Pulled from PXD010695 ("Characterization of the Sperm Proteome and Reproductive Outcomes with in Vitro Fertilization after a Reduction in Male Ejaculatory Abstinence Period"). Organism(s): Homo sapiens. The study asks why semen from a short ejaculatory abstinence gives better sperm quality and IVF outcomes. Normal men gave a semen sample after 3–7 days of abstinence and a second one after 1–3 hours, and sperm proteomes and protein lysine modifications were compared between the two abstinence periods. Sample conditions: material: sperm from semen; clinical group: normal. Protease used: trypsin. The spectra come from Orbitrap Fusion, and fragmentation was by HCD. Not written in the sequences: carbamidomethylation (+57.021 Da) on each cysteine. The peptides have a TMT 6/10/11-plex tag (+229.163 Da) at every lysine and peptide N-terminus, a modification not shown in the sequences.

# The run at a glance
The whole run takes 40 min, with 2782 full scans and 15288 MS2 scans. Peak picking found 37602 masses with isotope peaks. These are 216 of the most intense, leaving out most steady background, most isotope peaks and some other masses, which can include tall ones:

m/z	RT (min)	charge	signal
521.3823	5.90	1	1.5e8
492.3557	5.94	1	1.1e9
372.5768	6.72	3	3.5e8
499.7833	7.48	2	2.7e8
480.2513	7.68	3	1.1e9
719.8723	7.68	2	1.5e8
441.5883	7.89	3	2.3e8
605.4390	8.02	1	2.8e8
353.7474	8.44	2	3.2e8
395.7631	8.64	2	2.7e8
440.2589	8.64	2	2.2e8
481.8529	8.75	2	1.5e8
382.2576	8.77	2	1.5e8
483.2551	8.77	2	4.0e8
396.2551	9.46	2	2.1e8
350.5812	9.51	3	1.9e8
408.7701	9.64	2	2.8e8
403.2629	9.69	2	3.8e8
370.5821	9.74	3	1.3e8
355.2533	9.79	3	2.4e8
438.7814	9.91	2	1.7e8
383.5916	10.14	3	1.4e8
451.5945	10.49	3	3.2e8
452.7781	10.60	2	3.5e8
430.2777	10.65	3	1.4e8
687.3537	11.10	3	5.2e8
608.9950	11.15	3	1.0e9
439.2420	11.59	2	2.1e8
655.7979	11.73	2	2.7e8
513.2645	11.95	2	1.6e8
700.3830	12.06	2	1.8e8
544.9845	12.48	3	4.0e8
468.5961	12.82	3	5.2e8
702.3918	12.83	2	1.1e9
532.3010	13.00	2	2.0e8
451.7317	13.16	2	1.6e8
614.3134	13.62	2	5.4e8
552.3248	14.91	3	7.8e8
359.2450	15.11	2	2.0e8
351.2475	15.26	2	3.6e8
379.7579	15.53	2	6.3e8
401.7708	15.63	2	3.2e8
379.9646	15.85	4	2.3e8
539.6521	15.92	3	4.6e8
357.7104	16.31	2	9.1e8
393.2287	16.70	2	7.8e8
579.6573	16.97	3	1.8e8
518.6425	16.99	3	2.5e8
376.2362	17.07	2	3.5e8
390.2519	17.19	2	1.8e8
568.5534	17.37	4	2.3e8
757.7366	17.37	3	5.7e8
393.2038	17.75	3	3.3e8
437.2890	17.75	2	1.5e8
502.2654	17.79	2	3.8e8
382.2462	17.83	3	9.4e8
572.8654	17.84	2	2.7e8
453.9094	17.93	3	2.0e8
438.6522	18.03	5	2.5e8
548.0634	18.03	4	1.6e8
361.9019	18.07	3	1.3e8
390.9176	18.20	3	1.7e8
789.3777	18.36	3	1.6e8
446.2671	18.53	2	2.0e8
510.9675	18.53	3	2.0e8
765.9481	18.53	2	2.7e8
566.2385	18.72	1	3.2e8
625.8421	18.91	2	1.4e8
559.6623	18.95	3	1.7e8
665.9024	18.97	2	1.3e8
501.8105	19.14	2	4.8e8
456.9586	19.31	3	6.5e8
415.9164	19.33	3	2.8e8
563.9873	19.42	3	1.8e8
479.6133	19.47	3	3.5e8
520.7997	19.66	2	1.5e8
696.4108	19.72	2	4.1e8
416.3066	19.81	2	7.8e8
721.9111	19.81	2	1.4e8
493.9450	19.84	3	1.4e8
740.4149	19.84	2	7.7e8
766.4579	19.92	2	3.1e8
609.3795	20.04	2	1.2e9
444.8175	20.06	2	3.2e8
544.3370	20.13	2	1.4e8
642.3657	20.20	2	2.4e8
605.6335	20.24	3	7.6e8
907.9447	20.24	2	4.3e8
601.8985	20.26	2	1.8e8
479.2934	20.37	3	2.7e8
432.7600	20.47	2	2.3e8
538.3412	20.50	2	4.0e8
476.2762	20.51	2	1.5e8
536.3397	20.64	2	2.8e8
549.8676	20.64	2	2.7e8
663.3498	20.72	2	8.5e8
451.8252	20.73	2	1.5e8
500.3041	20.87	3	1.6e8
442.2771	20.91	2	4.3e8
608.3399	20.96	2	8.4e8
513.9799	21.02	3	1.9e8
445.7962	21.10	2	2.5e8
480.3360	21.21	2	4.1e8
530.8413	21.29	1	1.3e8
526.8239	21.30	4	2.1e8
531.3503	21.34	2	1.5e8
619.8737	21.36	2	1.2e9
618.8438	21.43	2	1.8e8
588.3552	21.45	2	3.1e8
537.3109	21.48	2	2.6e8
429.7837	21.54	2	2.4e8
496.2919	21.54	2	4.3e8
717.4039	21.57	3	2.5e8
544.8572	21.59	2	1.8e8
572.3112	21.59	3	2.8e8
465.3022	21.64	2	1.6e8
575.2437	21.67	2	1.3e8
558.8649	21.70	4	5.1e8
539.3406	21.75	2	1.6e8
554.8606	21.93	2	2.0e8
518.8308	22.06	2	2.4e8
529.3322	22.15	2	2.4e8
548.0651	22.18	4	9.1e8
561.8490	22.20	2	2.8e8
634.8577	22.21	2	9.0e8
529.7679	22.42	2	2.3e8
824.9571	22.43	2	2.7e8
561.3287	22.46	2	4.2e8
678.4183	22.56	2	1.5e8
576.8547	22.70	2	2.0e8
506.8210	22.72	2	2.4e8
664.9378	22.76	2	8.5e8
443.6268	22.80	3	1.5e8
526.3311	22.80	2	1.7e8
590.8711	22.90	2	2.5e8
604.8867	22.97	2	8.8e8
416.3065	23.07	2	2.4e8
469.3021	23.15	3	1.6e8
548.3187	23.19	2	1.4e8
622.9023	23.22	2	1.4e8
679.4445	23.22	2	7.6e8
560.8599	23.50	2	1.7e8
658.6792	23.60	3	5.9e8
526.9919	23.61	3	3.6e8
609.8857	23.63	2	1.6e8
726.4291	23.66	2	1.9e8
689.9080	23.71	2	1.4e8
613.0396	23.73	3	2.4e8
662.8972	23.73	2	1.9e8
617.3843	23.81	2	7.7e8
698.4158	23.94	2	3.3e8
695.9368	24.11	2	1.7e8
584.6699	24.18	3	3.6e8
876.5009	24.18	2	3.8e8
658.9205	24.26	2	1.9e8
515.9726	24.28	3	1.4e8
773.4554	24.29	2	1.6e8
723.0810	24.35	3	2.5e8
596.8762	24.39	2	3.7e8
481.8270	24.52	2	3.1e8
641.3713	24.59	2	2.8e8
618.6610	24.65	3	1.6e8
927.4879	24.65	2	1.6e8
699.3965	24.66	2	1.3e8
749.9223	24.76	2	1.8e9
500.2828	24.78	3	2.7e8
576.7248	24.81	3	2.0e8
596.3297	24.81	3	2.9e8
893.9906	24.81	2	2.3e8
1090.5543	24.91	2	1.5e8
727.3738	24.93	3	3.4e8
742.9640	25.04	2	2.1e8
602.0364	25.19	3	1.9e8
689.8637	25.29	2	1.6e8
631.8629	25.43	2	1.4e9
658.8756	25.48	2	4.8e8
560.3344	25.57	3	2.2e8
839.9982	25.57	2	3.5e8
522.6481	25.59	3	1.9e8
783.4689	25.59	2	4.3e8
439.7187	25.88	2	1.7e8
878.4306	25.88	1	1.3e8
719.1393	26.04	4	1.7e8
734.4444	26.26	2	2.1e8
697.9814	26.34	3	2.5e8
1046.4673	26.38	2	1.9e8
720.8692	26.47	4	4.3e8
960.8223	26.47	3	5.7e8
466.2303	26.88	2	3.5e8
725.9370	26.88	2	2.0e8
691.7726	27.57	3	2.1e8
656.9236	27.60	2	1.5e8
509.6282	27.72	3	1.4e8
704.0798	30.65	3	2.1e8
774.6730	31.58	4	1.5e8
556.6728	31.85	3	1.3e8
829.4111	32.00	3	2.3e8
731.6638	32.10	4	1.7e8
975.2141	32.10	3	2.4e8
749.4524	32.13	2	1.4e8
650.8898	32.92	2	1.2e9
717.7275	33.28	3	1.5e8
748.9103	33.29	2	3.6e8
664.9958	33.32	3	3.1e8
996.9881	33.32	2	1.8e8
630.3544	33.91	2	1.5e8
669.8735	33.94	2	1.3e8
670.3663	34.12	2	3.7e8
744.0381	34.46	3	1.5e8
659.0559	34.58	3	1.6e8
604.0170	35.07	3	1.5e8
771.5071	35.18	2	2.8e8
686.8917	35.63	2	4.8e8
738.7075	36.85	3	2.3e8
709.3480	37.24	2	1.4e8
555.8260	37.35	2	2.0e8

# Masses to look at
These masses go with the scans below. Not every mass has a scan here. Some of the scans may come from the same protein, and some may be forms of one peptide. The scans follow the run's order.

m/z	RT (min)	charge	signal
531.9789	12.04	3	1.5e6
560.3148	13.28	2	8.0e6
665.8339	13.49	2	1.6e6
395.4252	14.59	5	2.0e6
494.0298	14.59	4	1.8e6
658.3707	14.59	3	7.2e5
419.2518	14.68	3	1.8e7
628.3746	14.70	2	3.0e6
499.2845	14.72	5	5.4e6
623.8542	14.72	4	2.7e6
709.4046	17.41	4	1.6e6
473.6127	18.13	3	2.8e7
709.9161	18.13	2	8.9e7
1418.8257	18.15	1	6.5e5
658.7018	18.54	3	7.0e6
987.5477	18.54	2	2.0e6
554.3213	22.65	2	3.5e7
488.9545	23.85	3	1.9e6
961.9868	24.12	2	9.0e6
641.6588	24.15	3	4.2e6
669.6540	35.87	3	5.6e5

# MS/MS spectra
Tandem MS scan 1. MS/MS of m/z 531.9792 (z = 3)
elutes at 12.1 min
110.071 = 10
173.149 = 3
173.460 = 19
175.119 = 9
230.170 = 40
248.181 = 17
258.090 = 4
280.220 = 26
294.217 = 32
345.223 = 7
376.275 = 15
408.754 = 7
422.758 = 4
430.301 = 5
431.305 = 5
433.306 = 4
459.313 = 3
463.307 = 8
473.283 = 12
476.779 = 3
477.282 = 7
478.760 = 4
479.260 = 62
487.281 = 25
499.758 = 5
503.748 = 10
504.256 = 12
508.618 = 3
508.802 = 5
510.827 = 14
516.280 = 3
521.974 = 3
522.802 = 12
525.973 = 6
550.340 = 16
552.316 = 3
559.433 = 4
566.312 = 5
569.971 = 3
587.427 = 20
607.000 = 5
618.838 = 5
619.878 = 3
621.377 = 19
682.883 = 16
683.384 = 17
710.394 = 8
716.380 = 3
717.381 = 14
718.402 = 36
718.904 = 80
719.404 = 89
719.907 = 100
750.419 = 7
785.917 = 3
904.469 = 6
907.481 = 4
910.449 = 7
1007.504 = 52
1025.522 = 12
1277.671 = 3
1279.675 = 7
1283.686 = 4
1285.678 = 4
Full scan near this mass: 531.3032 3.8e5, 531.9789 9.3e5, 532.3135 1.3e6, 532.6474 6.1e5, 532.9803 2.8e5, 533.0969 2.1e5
Putative peptide: KPCEASSK (99%)
Identified fragments: cleaved tag (230.170); b1++ (294.217); y1+ (376.275); b3++ (422.758); y2+ (463.307); b4++ (487.281); y7++ (504.256); b5++ (522.802); precursor-H2O+++ (525.973); y3+ (550.340); a1+ (559.433); b6++ (566.312); b1+ (587.427); y4+ (621.377); y5+ (750.419); y6+ (910.449); y7+ (1007.504)

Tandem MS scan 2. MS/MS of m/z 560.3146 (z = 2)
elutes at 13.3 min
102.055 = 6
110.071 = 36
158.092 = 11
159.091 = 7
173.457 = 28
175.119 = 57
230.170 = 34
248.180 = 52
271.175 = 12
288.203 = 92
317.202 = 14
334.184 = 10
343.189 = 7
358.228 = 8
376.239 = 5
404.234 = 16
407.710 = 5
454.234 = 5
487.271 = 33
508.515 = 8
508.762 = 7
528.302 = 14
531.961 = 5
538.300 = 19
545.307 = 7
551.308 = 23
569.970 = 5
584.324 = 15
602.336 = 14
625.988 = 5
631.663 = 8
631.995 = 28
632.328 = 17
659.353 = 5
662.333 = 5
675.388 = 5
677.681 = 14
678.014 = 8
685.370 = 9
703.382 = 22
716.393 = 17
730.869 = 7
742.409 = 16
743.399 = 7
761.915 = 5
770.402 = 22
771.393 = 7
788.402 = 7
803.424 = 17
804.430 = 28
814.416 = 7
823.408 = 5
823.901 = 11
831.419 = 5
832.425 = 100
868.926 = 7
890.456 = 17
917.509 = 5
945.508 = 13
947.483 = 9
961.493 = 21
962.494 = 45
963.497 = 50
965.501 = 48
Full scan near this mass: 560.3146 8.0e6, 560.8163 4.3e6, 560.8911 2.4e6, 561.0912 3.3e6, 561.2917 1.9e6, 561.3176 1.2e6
Putative peptide: SSPTTELR (99%)
Identified fragments: imm. E (102.055); y1-NH3+ (158.092); y1+ (175.119); cleaved tag (230.170); y2-NH3+ (271.175); y2+ (288.203); b1+ (317.202); a2+ (376.239); b2+ (404.234); precursor-H2O++ (551.308); b4-H2O+ (584.324); b4+ (602.336); a5+ (675.388); b5-H2O+ (685.370); b5+ (703.382); y6+ (716.393); y7+ (803.424); a6+ (804.430); b6-H2O+ (814.416); b6+ (832.425); a7+ (917.509); b7+ (945.508)

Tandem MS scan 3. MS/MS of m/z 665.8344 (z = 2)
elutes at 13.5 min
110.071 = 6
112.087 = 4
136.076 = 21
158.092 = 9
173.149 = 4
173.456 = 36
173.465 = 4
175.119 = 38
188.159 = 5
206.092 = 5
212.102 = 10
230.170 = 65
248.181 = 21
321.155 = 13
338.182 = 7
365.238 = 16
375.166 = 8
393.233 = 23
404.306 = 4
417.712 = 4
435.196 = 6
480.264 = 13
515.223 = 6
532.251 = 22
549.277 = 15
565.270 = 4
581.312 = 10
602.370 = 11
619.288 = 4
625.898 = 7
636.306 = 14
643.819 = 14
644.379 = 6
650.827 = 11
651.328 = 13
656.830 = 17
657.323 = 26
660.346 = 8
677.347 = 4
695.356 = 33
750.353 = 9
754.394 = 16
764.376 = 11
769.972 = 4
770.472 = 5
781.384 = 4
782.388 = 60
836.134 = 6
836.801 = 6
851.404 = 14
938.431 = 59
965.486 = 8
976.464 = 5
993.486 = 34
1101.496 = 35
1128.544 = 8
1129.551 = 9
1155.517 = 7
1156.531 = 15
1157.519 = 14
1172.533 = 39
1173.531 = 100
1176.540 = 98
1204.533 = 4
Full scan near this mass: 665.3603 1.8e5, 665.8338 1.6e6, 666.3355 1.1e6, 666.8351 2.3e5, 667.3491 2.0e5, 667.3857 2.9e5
Putative peptide: YSTNSPNYR (99%)
Identified fragments: imm. R-NH3 (112.087); imm. Y (136.076); y1-NH3+ (158.092); y1+ (175.119); internal-PN (212.102); cleaved tag (230.170); y2-NH3+ (321.155); y2+ (338.182); a1+ (365.238); internal-PNY (375.166); b1+ (393.233); y3-NH3+ (435.196); b2+ (480.264); y4-NH3+ (532.251); y4+ (549.277); b3+ (581.312); y5-NH3+ (619.288); y5+ (636.306); precursor-H2O++ (656.830); precursor-NH3++ (657.323); b4-H2O+ (677.347); b4+ (695.356); y6+ (750.353); a5+ (754.394); b5-H2O+ (764.376); b5+ (782.388); y7+ (851.404); y8+ (938.431); a7+ (965.486); b7-NH3+ (976.464); b7+ (993.486)

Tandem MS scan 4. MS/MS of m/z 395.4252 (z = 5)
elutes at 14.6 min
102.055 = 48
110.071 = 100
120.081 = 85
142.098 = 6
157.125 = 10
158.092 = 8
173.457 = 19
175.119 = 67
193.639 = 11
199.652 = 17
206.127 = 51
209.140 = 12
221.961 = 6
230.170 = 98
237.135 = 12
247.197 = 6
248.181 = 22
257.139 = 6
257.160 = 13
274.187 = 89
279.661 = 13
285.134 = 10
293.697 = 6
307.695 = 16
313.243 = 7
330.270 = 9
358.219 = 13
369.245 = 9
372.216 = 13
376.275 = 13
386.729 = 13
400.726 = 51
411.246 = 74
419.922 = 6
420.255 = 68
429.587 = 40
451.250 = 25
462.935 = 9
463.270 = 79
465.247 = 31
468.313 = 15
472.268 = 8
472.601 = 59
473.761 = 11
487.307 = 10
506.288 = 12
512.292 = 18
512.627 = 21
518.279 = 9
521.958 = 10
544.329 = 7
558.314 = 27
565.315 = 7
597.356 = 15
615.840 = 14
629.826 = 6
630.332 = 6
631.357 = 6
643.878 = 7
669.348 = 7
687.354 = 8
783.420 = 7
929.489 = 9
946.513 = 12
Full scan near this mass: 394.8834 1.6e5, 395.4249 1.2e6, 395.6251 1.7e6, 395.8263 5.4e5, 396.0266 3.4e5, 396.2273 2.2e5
Putative peptide: RVEEGEKEFHVR (99%)
Identified fragments: imm. E (102.055); imm. H (110.071); imm. F (120.081); y1-NH3+ (158.092); y1+ (175.119); b1++ (193.639); y3++ (206.127); internal-HV-CO (209.140); cleaved tag (230.170); internal-HV (237.135); internal-FH-CO (257.139); y2-NH3+ (257.160); y2+ (274.187); y4++ (279.661); internal-FH (285.134); b3++ (307.695); b4++ (372.216); b5++ (400.726); y3+ (411.246); b7+++ (429.587); b6++ (465.247); b2-NH3+ (468.313); b8+++ (472.601); internal-EK (487.307); internal-GEK (544.329); y4+ (558.314); b3-NH3+ (597.356); y8++ (615.840); b7++ (643.878); y5-H2O+ (669.348); y5+ (687.354); b5-NH3+ (783.420); b6+ (929.489)

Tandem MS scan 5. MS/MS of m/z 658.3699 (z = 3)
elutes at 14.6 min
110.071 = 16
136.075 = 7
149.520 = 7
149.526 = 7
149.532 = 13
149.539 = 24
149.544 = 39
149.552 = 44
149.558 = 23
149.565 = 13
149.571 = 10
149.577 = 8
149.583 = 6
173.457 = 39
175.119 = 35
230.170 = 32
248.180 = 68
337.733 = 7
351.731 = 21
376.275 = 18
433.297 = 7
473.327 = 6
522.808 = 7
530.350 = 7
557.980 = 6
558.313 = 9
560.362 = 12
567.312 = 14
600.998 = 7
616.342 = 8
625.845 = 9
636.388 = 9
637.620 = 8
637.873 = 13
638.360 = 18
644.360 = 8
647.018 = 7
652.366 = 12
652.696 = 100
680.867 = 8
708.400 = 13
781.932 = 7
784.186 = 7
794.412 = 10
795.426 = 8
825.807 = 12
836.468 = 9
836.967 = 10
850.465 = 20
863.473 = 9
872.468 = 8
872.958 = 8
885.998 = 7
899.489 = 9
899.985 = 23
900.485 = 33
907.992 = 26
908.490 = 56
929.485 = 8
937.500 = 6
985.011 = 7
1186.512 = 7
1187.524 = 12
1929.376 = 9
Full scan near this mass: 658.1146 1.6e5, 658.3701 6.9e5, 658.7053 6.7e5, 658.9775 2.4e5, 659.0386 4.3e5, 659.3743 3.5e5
The same neutral mass as scan 4, in a different charge state and at about the same time. The peaks in common include that scan's b6+, y1+ and y4+.
Putative peptide: RVEEGEKEFHVR (98%)
Identified fragments: imm. H (110.071); y1+ (175.119); cleaved tag (230.170); y6++ (522.808); y4+ (558.313); precursor-H2O+++ (652.366); precursor-NH3+++ (652.696); b8++ (708.400); b9++ (781.932); y11++ (794.412); b10++ (850.465); b11++ (899.985); b11++ 13C (900.485); b6+ (929.485)

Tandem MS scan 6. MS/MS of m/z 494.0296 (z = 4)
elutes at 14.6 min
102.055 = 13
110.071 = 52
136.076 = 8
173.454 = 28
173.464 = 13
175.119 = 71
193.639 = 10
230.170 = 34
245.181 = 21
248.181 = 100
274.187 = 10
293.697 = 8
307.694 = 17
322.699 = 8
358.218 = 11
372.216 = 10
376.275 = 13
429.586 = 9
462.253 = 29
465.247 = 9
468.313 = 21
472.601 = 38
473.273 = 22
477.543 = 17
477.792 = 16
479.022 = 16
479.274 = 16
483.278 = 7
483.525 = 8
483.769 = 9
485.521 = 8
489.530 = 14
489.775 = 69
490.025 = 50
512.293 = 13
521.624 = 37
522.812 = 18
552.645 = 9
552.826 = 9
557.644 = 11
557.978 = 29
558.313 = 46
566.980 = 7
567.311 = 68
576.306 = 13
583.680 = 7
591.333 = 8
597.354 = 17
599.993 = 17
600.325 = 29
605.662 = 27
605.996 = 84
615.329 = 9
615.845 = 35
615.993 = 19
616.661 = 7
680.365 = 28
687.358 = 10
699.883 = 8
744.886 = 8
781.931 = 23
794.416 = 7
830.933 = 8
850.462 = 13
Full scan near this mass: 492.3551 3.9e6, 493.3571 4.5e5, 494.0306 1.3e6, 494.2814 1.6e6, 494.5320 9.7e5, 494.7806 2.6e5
Same neutral mass as scan 4, in a different charge state and at about the same time. The peaks in common include that scan's b6++, b7+++, b8+++, y1+, y2+, y4+, y5+ and y8++.
Putative peptide: RVEEGEKEFHVR (99%)
Identified fragments: imm. E (102.055); imm. H (110.071); y1+ (175.119); b1++ (193.639); cleaved tag (230.170); y2+ (274.187); b3++ (307.694); b4++ (372.216); b7+++ (429.586); b6++ (465.247); b2-NH3+ (468.313); b8+++ (472.601); precursor-H2O++++ (489.530); precursor-NH3++++ (489.775); precursor-NH3++++ 13C (490.025); b9+++ (521.624); y6++ (522.812); y4+ (558.313); b10+++ (567.311); b3-NH3+ (597.354); y8++ (615.845); y9++ (680.365); y5+ (687.358); b8-NH3++ (699.883); y10++ (744.886); b9++ (781.931); y11++ (794.416); b10++ (850.462)

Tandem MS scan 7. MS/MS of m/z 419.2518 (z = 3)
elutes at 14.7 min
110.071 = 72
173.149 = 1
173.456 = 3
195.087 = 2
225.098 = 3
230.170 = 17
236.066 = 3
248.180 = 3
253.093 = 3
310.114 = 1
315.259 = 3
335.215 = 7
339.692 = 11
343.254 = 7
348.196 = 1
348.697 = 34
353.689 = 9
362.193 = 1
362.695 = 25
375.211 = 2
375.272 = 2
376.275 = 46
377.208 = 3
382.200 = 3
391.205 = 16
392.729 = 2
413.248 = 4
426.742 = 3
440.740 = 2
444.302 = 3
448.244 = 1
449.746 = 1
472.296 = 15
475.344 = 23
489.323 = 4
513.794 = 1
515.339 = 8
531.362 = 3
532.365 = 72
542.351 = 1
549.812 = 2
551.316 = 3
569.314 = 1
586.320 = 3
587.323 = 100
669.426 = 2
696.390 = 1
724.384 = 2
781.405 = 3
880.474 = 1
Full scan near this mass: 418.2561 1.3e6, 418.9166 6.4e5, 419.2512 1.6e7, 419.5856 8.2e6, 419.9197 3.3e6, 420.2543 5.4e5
Putative peptide: LEDHGVK (99%)
Identified fragments: imm. H (110.071); internal-HG (195.087); internal-DH-CO (225.098); cleaved tag (230.170); internal-DH (253.093); internal-DHG (310.114); a1+ (315.259); y4++ (335.215); b1+ (343.254); b4-H2O++ (353.689); b4++ (362.695); y1+ (376.275); b5-H2O++ (382.200); b5++ (391.205); y5++ (392.729); precursor-H2O+++ (413.248); b6++ (440.740); a2+ (444.302); y6-H2O++ (448.244); b2+ (472.296); y2+ (475.344); y3-NH3+ (515.339); y3+ (532.365); b3-H2O+ (569.314); b3+ (587.323); y4+ (669.426); a4+ (696.390); b4+ (724.384); b5+ (781.405); b6+ (880.474)

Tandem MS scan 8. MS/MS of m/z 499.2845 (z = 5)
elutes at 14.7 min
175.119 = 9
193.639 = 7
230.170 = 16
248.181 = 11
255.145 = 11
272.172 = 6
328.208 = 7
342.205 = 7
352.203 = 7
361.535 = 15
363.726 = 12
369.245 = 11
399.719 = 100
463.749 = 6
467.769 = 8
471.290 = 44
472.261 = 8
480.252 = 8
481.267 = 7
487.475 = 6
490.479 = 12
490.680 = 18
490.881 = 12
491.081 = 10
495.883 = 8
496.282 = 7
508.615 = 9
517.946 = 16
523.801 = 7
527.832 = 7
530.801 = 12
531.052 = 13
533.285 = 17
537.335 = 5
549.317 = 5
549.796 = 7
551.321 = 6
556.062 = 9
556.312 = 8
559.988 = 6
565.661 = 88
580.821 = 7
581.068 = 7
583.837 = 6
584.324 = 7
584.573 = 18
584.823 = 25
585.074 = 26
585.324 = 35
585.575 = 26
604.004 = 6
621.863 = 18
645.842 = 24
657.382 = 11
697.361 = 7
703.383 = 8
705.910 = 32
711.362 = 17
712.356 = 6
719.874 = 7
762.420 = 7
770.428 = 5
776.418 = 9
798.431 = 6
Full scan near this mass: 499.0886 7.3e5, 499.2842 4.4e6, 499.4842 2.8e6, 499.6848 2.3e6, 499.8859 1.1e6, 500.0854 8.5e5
Putative peptide: RPAEDQRPAGMLPNKTPR (99%)
Identified fragments: y1+ (175.119); b1++ (193.639); cleaved tag (230.170); y2-NH3+ (255.145); y2+ (272.172); b4++ (342.205); b7+++ (361.535); b5++ (399.719); b6++ (463.749); y6++ (471.290); b11+++ (480.252); precursor-NH3^5 (495.883); b12+++ (517.946); y7++ (527.832); b7-NH3++ (533.285); b3-NH3+ (537.335); y13+++ (565.661); y14+++ (604.004); y9++ (621.863); b10-NH3++ (645.842); y10++ (657.382); y11++ (705.910); b11-NH3++ (711.362); b11++ (719.874); b12++ (776.418); b5+ (798.431)

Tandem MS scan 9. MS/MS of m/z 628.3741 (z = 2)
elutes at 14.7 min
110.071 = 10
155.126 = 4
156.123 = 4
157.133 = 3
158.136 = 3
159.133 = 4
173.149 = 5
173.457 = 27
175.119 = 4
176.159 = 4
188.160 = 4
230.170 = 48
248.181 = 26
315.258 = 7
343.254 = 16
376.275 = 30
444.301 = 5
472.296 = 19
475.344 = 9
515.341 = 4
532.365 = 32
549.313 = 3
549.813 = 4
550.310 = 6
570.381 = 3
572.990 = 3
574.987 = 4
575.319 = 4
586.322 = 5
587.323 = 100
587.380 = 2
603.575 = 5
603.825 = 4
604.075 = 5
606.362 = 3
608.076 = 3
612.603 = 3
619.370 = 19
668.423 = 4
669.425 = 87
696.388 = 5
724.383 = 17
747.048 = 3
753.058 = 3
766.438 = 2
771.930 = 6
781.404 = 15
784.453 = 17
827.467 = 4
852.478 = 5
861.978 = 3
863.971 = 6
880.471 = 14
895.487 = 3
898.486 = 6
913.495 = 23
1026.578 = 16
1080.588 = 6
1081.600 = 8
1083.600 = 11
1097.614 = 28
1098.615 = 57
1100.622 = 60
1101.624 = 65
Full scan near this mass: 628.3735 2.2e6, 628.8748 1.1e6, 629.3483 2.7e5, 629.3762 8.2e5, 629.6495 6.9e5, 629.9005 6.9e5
The same neutral mass as scan 7, at another charge and at about the same time. Recurring here: that scan's b3+, b4+, b5+, b6+, y1+, y2+, y3+ and y4+.
Putative peptide: LEDHGVK (99%)
Identified fragments: imm. H (110.071); cleaved tag (230.170); a1+ (315.258); b1+ (343.254); y1+ (376.275); a2+ (444.301); b2+ (472.296); y2+ (475.344); y3-NH3+ (515.341); y3+ (532.365); b3+ (587.323); precursor-H2O++ (619.370); y4+ (669.425); a4+ (696.388); b4+ (724.383); y5-H2O+ (766.438); b5+ (781.404); y5+ (784.453); a6+ (852.478); b6+ (880.471); y6-H2O+ (895.487); y6+ (913.495)

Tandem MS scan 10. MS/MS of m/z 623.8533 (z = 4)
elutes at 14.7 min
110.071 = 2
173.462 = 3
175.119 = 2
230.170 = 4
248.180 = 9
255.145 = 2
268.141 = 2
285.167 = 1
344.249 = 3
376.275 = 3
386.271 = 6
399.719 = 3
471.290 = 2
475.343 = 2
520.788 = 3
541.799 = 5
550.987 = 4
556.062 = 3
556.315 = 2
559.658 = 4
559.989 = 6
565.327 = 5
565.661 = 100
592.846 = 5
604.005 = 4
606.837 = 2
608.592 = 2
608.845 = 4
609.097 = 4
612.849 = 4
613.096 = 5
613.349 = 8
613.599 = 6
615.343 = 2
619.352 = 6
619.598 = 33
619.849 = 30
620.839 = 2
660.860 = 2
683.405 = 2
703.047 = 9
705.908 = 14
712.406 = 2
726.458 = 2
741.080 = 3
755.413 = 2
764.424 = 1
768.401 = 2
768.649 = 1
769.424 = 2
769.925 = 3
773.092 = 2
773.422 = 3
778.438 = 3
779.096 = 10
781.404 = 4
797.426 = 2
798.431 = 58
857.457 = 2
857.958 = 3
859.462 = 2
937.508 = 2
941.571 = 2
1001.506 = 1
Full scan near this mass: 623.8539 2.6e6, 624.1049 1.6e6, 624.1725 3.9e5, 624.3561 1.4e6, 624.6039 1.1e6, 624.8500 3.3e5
The same neutral mass as scan 8, at another charge and at about the same time. The peaks in common include scan 8's b5+, b5++, y1+, y6++, y11++, y13+++ and y14+++.
Putative peptide: RPAEDQRPAGMLPNKTPR (90%)
Identified fragments: y1+ (175.119); cleaved tag (230.170); y2-NH3+ (255.145); internal-QR (285.167); b1+ (386.271); b5++ (399.719); y6++ (471.290); b7++ (541.799); y13+++ (565.661); y14+++ (604.005); y9-NH3++ (613.349); precursor-H2O++++ (619.352); precursor-NH3++++ (619.598); precursor-NH3++++ 13C (619.849); b4+ (683.405); y17+++ (703.047); y11++ (705.908); b16+++ (741.080); b5-NH3+ (781.404); b5+ (798.431); y6+ (941.571)

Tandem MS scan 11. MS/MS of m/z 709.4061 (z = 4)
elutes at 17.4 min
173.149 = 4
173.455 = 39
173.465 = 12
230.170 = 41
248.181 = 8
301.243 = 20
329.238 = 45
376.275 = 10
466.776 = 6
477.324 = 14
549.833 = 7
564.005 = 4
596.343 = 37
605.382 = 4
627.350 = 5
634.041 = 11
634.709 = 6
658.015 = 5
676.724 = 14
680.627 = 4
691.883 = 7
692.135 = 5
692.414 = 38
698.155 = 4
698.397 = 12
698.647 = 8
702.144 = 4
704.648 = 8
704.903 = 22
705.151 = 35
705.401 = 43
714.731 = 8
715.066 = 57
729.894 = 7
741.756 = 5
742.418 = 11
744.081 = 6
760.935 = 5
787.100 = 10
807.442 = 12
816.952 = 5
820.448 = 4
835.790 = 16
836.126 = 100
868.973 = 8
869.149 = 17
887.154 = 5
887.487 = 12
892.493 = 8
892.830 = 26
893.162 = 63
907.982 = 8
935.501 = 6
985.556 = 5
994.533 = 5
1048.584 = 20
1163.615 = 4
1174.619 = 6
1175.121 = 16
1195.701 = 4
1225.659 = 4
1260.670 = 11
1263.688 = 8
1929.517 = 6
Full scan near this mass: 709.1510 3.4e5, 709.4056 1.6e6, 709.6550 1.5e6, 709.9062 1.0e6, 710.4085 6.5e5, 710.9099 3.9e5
Putative peptide: VPGEKESEKDLQDSQTK (99%)
Identified fragments: cleaved tag (230.170); a1+ (301.243); b1+ (329.238); y1+ (376.275); y2+ (477.324); b6++ (549.833); b10+++ (596.343); y3+ (605.382); y16++++ (627.350); b11+++ (634.041); b12+++ (676.724); y4+ (692.414); precursor-H2O++++ (704.903); precursor-NH3++++ (705.151); precursor-NH3++++ 13C (705.401); b13+++ (715.066); y13+++ (741.756); b14+++ (744.081); y9++ (760.935); y5+ (807.442); y10-NH3++ (816.952); b16+++ (820.448); y16+++ (836.126); y11++ (868.973); y6+ (935.501); y7+ (1048.584); y8+ (1163.615)

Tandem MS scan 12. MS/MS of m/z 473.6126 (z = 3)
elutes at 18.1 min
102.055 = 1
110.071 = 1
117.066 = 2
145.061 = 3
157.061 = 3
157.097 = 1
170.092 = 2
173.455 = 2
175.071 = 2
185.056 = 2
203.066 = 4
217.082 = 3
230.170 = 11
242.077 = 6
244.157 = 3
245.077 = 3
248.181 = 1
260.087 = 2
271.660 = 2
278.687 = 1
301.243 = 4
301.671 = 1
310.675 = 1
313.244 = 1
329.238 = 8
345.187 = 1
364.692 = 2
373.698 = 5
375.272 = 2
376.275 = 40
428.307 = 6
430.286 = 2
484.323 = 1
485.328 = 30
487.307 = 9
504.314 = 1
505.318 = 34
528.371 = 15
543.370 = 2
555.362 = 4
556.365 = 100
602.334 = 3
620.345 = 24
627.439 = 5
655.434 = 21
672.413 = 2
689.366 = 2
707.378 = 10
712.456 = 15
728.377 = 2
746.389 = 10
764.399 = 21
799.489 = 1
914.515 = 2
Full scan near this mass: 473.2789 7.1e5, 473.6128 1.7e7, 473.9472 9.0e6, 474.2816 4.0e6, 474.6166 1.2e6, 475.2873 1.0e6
Putative peptide: VVGAVGSDEK (99%)
Identified fragments: imm. E (102.055); internal-GS-CO (117.066); internal-GS (145.061); internal-VG (157.097); internal-SD-CO (175.071); internal-SD-H2O (185.056); internal-SD (203.066); internal-DE-CO (217.082); cleaved tag (230.170); internal-GSD-H2O (242.077); y2-H2O++ (244.157); internal-DE (245.077); internal-GSD (260.087); a1+ (301.243); y3-H2O++ (301.671); y3++ (310.675); b1+ (329.238); y4-H2O++ (345.187); y5-H2O++ (373.698); y1+ (376.275); b2+ (428.307); b3+ (485.328); y2-H2O+ (487.307); y2+ (505.318); a4+ (528.371); b4+ (556.365); y3-H2O+ (602.334); y3+ (620.345); a5+ (627.439); b5+ (655.434); y4-H2O+ (689.366); y4+ (707.378); b6+ (712.456); y5-H2O+ (746.389); y5+ (764.399); b7+ (799.489); b8+ (914.515)

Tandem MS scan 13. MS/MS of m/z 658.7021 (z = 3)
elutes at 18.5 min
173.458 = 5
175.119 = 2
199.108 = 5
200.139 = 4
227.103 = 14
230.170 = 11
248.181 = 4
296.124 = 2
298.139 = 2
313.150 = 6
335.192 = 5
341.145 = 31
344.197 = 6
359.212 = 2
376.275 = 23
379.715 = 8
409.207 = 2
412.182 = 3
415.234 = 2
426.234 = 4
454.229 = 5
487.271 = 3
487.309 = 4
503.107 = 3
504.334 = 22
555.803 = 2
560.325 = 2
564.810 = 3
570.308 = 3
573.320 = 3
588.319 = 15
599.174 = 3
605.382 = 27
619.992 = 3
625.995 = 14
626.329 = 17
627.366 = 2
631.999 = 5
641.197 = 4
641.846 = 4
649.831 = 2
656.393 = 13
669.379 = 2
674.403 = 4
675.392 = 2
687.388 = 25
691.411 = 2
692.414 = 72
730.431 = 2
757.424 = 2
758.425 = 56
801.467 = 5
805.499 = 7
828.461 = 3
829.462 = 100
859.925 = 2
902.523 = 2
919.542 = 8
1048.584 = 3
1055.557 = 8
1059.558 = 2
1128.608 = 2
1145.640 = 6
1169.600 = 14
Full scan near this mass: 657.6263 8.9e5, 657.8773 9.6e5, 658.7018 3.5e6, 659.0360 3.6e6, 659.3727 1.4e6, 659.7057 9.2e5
Putative peptide: EQTVAAPENISTQK (99%)
Identified fragments: internal-PE-CO (199.108); internal-PE (227.103); cleaved tag (230.170); internal-APE (298.139); internal-PEN (341.145); b1+ (359.212); y1+ (376.275); internal-APEN (412.182); internal-PENI (454.229); b2+ (487.271); y2-NH3+ (487.309); y2+ (504.334); a3+ (560.325); y8-NH3++ (564.810); b3-H2O+ (570.308); y8++ (573.320); b3+ (588.319); y3+ (605.382); b4-H2O+ (669.379); y4-H2O+ (674.403); y4-NH3+ (675.392); b4+ (687.388); y4+ (692.414); a5+ (730.431); b5+ (758.425); a6+ (801.467); y5+ (805.499); b6+ (829.462); y6-NH3+ (902.523); y6+ (919.542); y7+ (1048.584); b8+ (1055.557); y8-NH3+ (1128.608); y8+ (1145.640); b9+ (1169.600)

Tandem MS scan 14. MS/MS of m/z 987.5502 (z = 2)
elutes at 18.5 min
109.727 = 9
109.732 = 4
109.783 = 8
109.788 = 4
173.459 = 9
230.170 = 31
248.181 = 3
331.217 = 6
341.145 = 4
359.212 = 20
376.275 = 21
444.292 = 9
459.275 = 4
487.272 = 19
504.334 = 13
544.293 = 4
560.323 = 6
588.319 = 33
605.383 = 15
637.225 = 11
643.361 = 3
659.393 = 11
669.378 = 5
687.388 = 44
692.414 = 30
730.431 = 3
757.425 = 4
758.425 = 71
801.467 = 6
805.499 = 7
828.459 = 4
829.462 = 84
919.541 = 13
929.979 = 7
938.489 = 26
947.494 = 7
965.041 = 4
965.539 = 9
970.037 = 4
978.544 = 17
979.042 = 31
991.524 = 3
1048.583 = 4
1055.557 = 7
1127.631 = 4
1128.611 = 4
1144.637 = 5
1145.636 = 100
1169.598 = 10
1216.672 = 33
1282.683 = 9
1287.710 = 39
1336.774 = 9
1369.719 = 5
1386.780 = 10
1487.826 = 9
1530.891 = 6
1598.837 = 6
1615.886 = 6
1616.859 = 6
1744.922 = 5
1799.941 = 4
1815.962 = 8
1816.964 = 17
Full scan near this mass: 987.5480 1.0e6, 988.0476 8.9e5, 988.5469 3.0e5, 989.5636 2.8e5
The same neutral mass as scan 13, in a different charge state and at about the same time. The peaks in common include scan 13's y1+, y2+, y3+, y4+, y5+, y6+, y7+ and y8+.
Putative peptide: EQTVAAPENISTQK (99%)
Identified fragments: cleaved tag (230.170); a1+ (331.217); internal-PEN (341.145); b1+ (359.212); y1+ (376.275); a2+ (459.275); b2+ (487.272); y2+ (504.334); a3+ (560.323); b3+ (588.319); y3+ (605.383); a4+ (659.393); b4-H2O+ (669.378); b4+ (687.388); y4+ (692.414); a5+ (730.431); b5+ (758.425); a6+ (801.467); y5+ (805.499); b6+ (829.462); y6+ (919.541); precursor-H2O++ (978.544); precursor-NH3++ (979.042); y7+ (1048.583); b8+ (1055.557); y8-H2O+ (1127.631); y8-NH3+ (1128.611); y8+ (1145.636); b9+ (1169.598); y9+ (1216.672); b10+ (1282.683); y10+ (1287.710); b11+ (1369.719); y11+ (1386.780); y12+ (1487.826); b13+ (1598.837); y13+ (1615.886)

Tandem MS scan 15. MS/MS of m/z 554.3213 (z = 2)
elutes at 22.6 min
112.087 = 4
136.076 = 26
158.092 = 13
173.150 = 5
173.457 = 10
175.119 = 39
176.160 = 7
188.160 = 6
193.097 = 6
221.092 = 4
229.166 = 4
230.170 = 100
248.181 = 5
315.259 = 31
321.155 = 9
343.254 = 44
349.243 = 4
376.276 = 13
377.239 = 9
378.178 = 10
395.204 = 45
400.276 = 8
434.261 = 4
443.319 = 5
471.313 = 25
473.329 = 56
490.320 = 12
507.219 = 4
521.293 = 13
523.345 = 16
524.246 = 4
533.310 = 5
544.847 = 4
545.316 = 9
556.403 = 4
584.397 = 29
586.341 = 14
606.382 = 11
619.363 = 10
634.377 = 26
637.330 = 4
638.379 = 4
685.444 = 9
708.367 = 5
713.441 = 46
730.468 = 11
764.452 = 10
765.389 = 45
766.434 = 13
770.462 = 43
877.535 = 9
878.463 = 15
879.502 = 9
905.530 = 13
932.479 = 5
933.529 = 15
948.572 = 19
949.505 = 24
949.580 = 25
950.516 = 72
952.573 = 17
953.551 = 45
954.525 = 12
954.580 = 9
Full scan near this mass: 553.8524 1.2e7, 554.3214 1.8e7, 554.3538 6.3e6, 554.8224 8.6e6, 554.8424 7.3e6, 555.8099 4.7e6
Putative peptide: IGALEGYR (99%)
Identified fragments: imm. R-NH3 (112.087); imm. Y (136.076); y1-NH3+ (158.092); y1+ (175.119); internal-GY-CO (193.097); internal-GY (221.092); cleaved tag (230.170); a1+ (315.259); y2-NH3+ (321.155); b1+ (343.254); y3-NH3+ (378.178); y3+ (395.204); b2+ (400.276); a3+ (443.319); b3+ (471.313); y4-NH3+ (507.219); y4+ (524.246); precursor-H2O++ (545.316); a4+ (556.403); b4+ (584.397); y5+ (637.330); a5+ (685.444); y6+ (708.367); b5+ (713.441); y7+ (765.389); b6+ (770.462); a7+ (905.530); b7+ (933.529)

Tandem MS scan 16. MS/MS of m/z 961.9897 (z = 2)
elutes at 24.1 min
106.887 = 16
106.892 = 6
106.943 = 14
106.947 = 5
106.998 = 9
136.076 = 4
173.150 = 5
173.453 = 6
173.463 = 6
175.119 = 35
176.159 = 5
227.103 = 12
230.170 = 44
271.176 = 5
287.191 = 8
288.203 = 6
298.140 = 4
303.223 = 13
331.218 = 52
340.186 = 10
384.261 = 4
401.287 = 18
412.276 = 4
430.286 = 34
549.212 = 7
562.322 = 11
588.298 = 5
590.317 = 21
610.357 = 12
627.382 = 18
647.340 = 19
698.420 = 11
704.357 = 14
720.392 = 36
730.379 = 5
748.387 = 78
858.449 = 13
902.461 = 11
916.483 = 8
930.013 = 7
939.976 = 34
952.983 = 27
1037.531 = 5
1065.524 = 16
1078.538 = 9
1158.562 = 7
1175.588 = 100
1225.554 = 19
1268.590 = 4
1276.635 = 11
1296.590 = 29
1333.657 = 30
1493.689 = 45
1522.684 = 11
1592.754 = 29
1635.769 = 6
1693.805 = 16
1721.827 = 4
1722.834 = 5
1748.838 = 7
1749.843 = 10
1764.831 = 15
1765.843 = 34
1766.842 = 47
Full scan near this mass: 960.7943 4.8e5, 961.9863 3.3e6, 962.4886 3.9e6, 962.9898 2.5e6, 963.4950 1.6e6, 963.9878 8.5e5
Putative peptide: TVCGTPGYCAPEILR (99%)
Identified fragments: imm. Y (136.076); y1+ (175.119); internal-PE (227.103); cleaved tag (230.170); y2-NH3+ (271.176); y2+ (288.203); internal-APE (298.140); a1+ (303.223); b1+ (331.218); internal-PEI (340.186); y3-NH3+ (384.261); y3+ (401.287); b2-H2O+ (412.276); b2+ (430.286); internal-PGYCA (549.212); a3+ (562.322); y10++ (588.298); b3+ (590.317); y5-NH3+ (610.357); y5+ (627.382); b4+ (647.340); y6+ (698.420); a5+ (720.392); b5-H2O+ (730.379); b5+ (748.387); y7+ (858.449); b7+ (902.461); precursor-H2O++ (952.983); a8+ (1037.531); b8+ (1065.524); y9+ (1078.538); y10-NH3+ (1158.562); y10+ (1175.588); b9+ (1225.554); a10+ (1268.590); y11+ (1276.635); b10+ (1296.590); y12+ (1333.657); y13+ (1493.689); b12+ (1522.684); y14+ (1592.754); b13+ (1635.769)

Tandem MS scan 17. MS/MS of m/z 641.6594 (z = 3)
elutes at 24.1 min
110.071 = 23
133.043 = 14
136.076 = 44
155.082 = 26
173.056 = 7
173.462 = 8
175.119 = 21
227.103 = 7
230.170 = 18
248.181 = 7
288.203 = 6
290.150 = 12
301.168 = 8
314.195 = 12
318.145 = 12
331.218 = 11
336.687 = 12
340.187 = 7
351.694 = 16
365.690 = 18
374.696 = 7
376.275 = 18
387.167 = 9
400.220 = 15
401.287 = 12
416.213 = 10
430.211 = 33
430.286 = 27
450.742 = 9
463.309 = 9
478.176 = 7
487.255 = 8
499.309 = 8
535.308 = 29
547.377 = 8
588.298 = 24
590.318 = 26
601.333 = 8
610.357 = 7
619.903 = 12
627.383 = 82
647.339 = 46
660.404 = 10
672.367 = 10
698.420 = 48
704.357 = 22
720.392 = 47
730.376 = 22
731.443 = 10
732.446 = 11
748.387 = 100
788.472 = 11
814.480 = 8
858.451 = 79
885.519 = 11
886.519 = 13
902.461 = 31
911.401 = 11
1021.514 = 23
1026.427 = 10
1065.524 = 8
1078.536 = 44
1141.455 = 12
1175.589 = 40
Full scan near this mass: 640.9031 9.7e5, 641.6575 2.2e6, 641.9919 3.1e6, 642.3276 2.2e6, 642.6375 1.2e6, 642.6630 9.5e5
Same neutral mass as scan 16, at another charge and at about the same time. The peaks in common include that scan's y2+, y3+, y5+, y6+, y7+, y9+, y10+ and y10++.
Putative peptide: TVCGTPGYCAPEILR (99%)
Identified fragments: imm. C(cam) (133.043); imm. Y (136.076); internal-PG (155.082); y1+ (175.119); internal-PE (227.103); cleaved tag (230.170); y2+ (288.203); y5++ (314.195); internal-PGY (318.145); b1+ (331.218); internal-PEI (340.187); y3+ (401.287); b2+ (430.286); internal-PGYC (478.176); y10++ (588.298); b3+ (590.318); y5-NH3+ (610.357); y5+ (627.383); b4+ (647.339); y6+ (698.420); a5+ (720.392); b5-H2O+ (730.376); b5+ (748.387); y7+ (858.451); b7+ (902.461); y8+ (1021.514); b8+ (1065.524); y9+ (1078.536); y10+ (1175.589)

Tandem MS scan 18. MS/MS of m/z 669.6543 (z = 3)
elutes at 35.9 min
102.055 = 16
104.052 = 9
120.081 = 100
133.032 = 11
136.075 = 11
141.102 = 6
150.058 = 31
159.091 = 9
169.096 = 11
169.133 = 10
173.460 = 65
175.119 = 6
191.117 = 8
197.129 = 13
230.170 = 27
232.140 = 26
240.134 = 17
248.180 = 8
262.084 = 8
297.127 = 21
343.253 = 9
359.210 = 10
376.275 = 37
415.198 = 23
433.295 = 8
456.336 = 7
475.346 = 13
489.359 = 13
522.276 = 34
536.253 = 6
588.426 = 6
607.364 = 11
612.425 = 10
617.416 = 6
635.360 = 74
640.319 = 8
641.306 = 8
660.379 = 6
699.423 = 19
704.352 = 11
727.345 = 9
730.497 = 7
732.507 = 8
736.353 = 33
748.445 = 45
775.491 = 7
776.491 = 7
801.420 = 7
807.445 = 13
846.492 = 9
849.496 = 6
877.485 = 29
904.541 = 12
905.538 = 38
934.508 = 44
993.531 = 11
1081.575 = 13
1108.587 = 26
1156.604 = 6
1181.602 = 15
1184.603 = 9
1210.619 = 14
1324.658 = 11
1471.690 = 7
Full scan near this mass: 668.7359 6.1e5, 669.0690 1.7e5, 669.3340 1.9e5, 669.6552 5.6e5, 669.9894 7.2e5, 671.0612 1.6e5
Putative peptide: EYIIEGFENM[Oxidation]PAAFM (99%)
Identified fragments: imm. E (102.055); imm. M (104.052); imm. F (120.081); imm. Y (136.075); internal-PA-CO (141.102); y1+ (150.058); internal-PA (169.096); cleaved tag (230.170); internal-PAA (240.134); internal-NM[Oxidation] (262.084); y2+ (297.127); b1+ (359.210); b2+ (522.276); y5+ (536.253); a3+ (607.364); b3+ (635.360); b4+ (748.445); a5+ (849.496); b5+ (877.485); b6+ (934.508); b7+ (1081.575); b8+ (1210.619); b9+ (1324.658); b10+ (1471.690)

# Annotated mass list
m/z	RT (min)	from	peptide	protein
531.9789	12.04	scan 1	KPCEASSK	ART3
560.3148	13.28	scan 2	SSPTTELR	CATSPERE
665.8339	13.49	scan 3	YSTNSPNYR	CATSPERE
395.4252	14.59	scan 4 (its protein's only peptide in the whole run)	RVEEGEKEFHVR	PAFAH2 (rests on one peptide)
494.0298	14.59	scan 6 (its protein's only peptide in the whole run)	RVEEGEKEFHVR	PAFAH2 (rests on one peptide)
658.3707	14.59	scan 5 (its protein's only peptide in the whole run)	RVEEGEKEFHVR	PAFAH2 (rests on one peptide)
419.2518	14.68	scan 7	LEDHGVK	ART3
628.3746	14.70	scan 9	LEDHGVK	ART3
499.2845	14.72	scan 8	RPAEDQRPAGMLPNKTPR	SPATA31F1
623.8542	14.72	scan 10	RPAEDQRPAGMLPNKTPR	SPATA31F1
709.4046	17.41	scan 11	VPGEKESEKDLQDSQTK	SPATA31F1
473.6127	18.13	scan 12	VVGAVGSDEK	PTGR1
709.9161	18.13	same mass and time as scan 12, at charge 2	VVGAVGSDEK	PTGR1
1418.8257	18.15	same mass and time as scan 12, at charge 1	VVGAVGSDEK	PTGR1
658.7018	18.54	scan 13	EQTVAAPENISTQK	SPATA31F1
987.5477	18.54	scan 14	EQTVAAPENISTQK	SPATA31F1
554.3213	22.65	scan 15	IGALEGYR	NARS1
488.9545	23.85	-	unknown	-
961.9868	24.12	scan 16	TVCGTPGYCAPEILR	CAMK4
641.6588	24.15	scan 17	TVCGTPGYCAPEILR	CAMK4
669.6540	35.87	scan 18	EYIIEGFENM[Oxidation]PAAFM	PTGR1

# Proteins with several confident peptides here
- Scans 1, 7 and 9: 2 peptides of Ecto-ADP-ribosyltransferase 3 (ART3, Q13508). These scans cover residues 151-158 and 309-315 of its 389 residues.
- Scans 2 and 3: 2 peptides of Cation channel sperm-associated auxiliary subunit epsilon (CATSPERE, Q5SY80). These scans cover residues 23-31 and 63-70 of its 951 residues.
- Scans 8, 10, 11, 13 and 14: 3 peptides of Protein SPATA31F1 (SPATA31F1, Q6ZU69). These scans cover residues 915-928, 1077-1094 and 1128-1144 of its 1335 residues.
- Scans 12 and 18: 2 peptides of Prostaglandin reductase 1 (PTGR1, Q14914). These scans cover residues 169-178 and 300-314 of its 329 residues.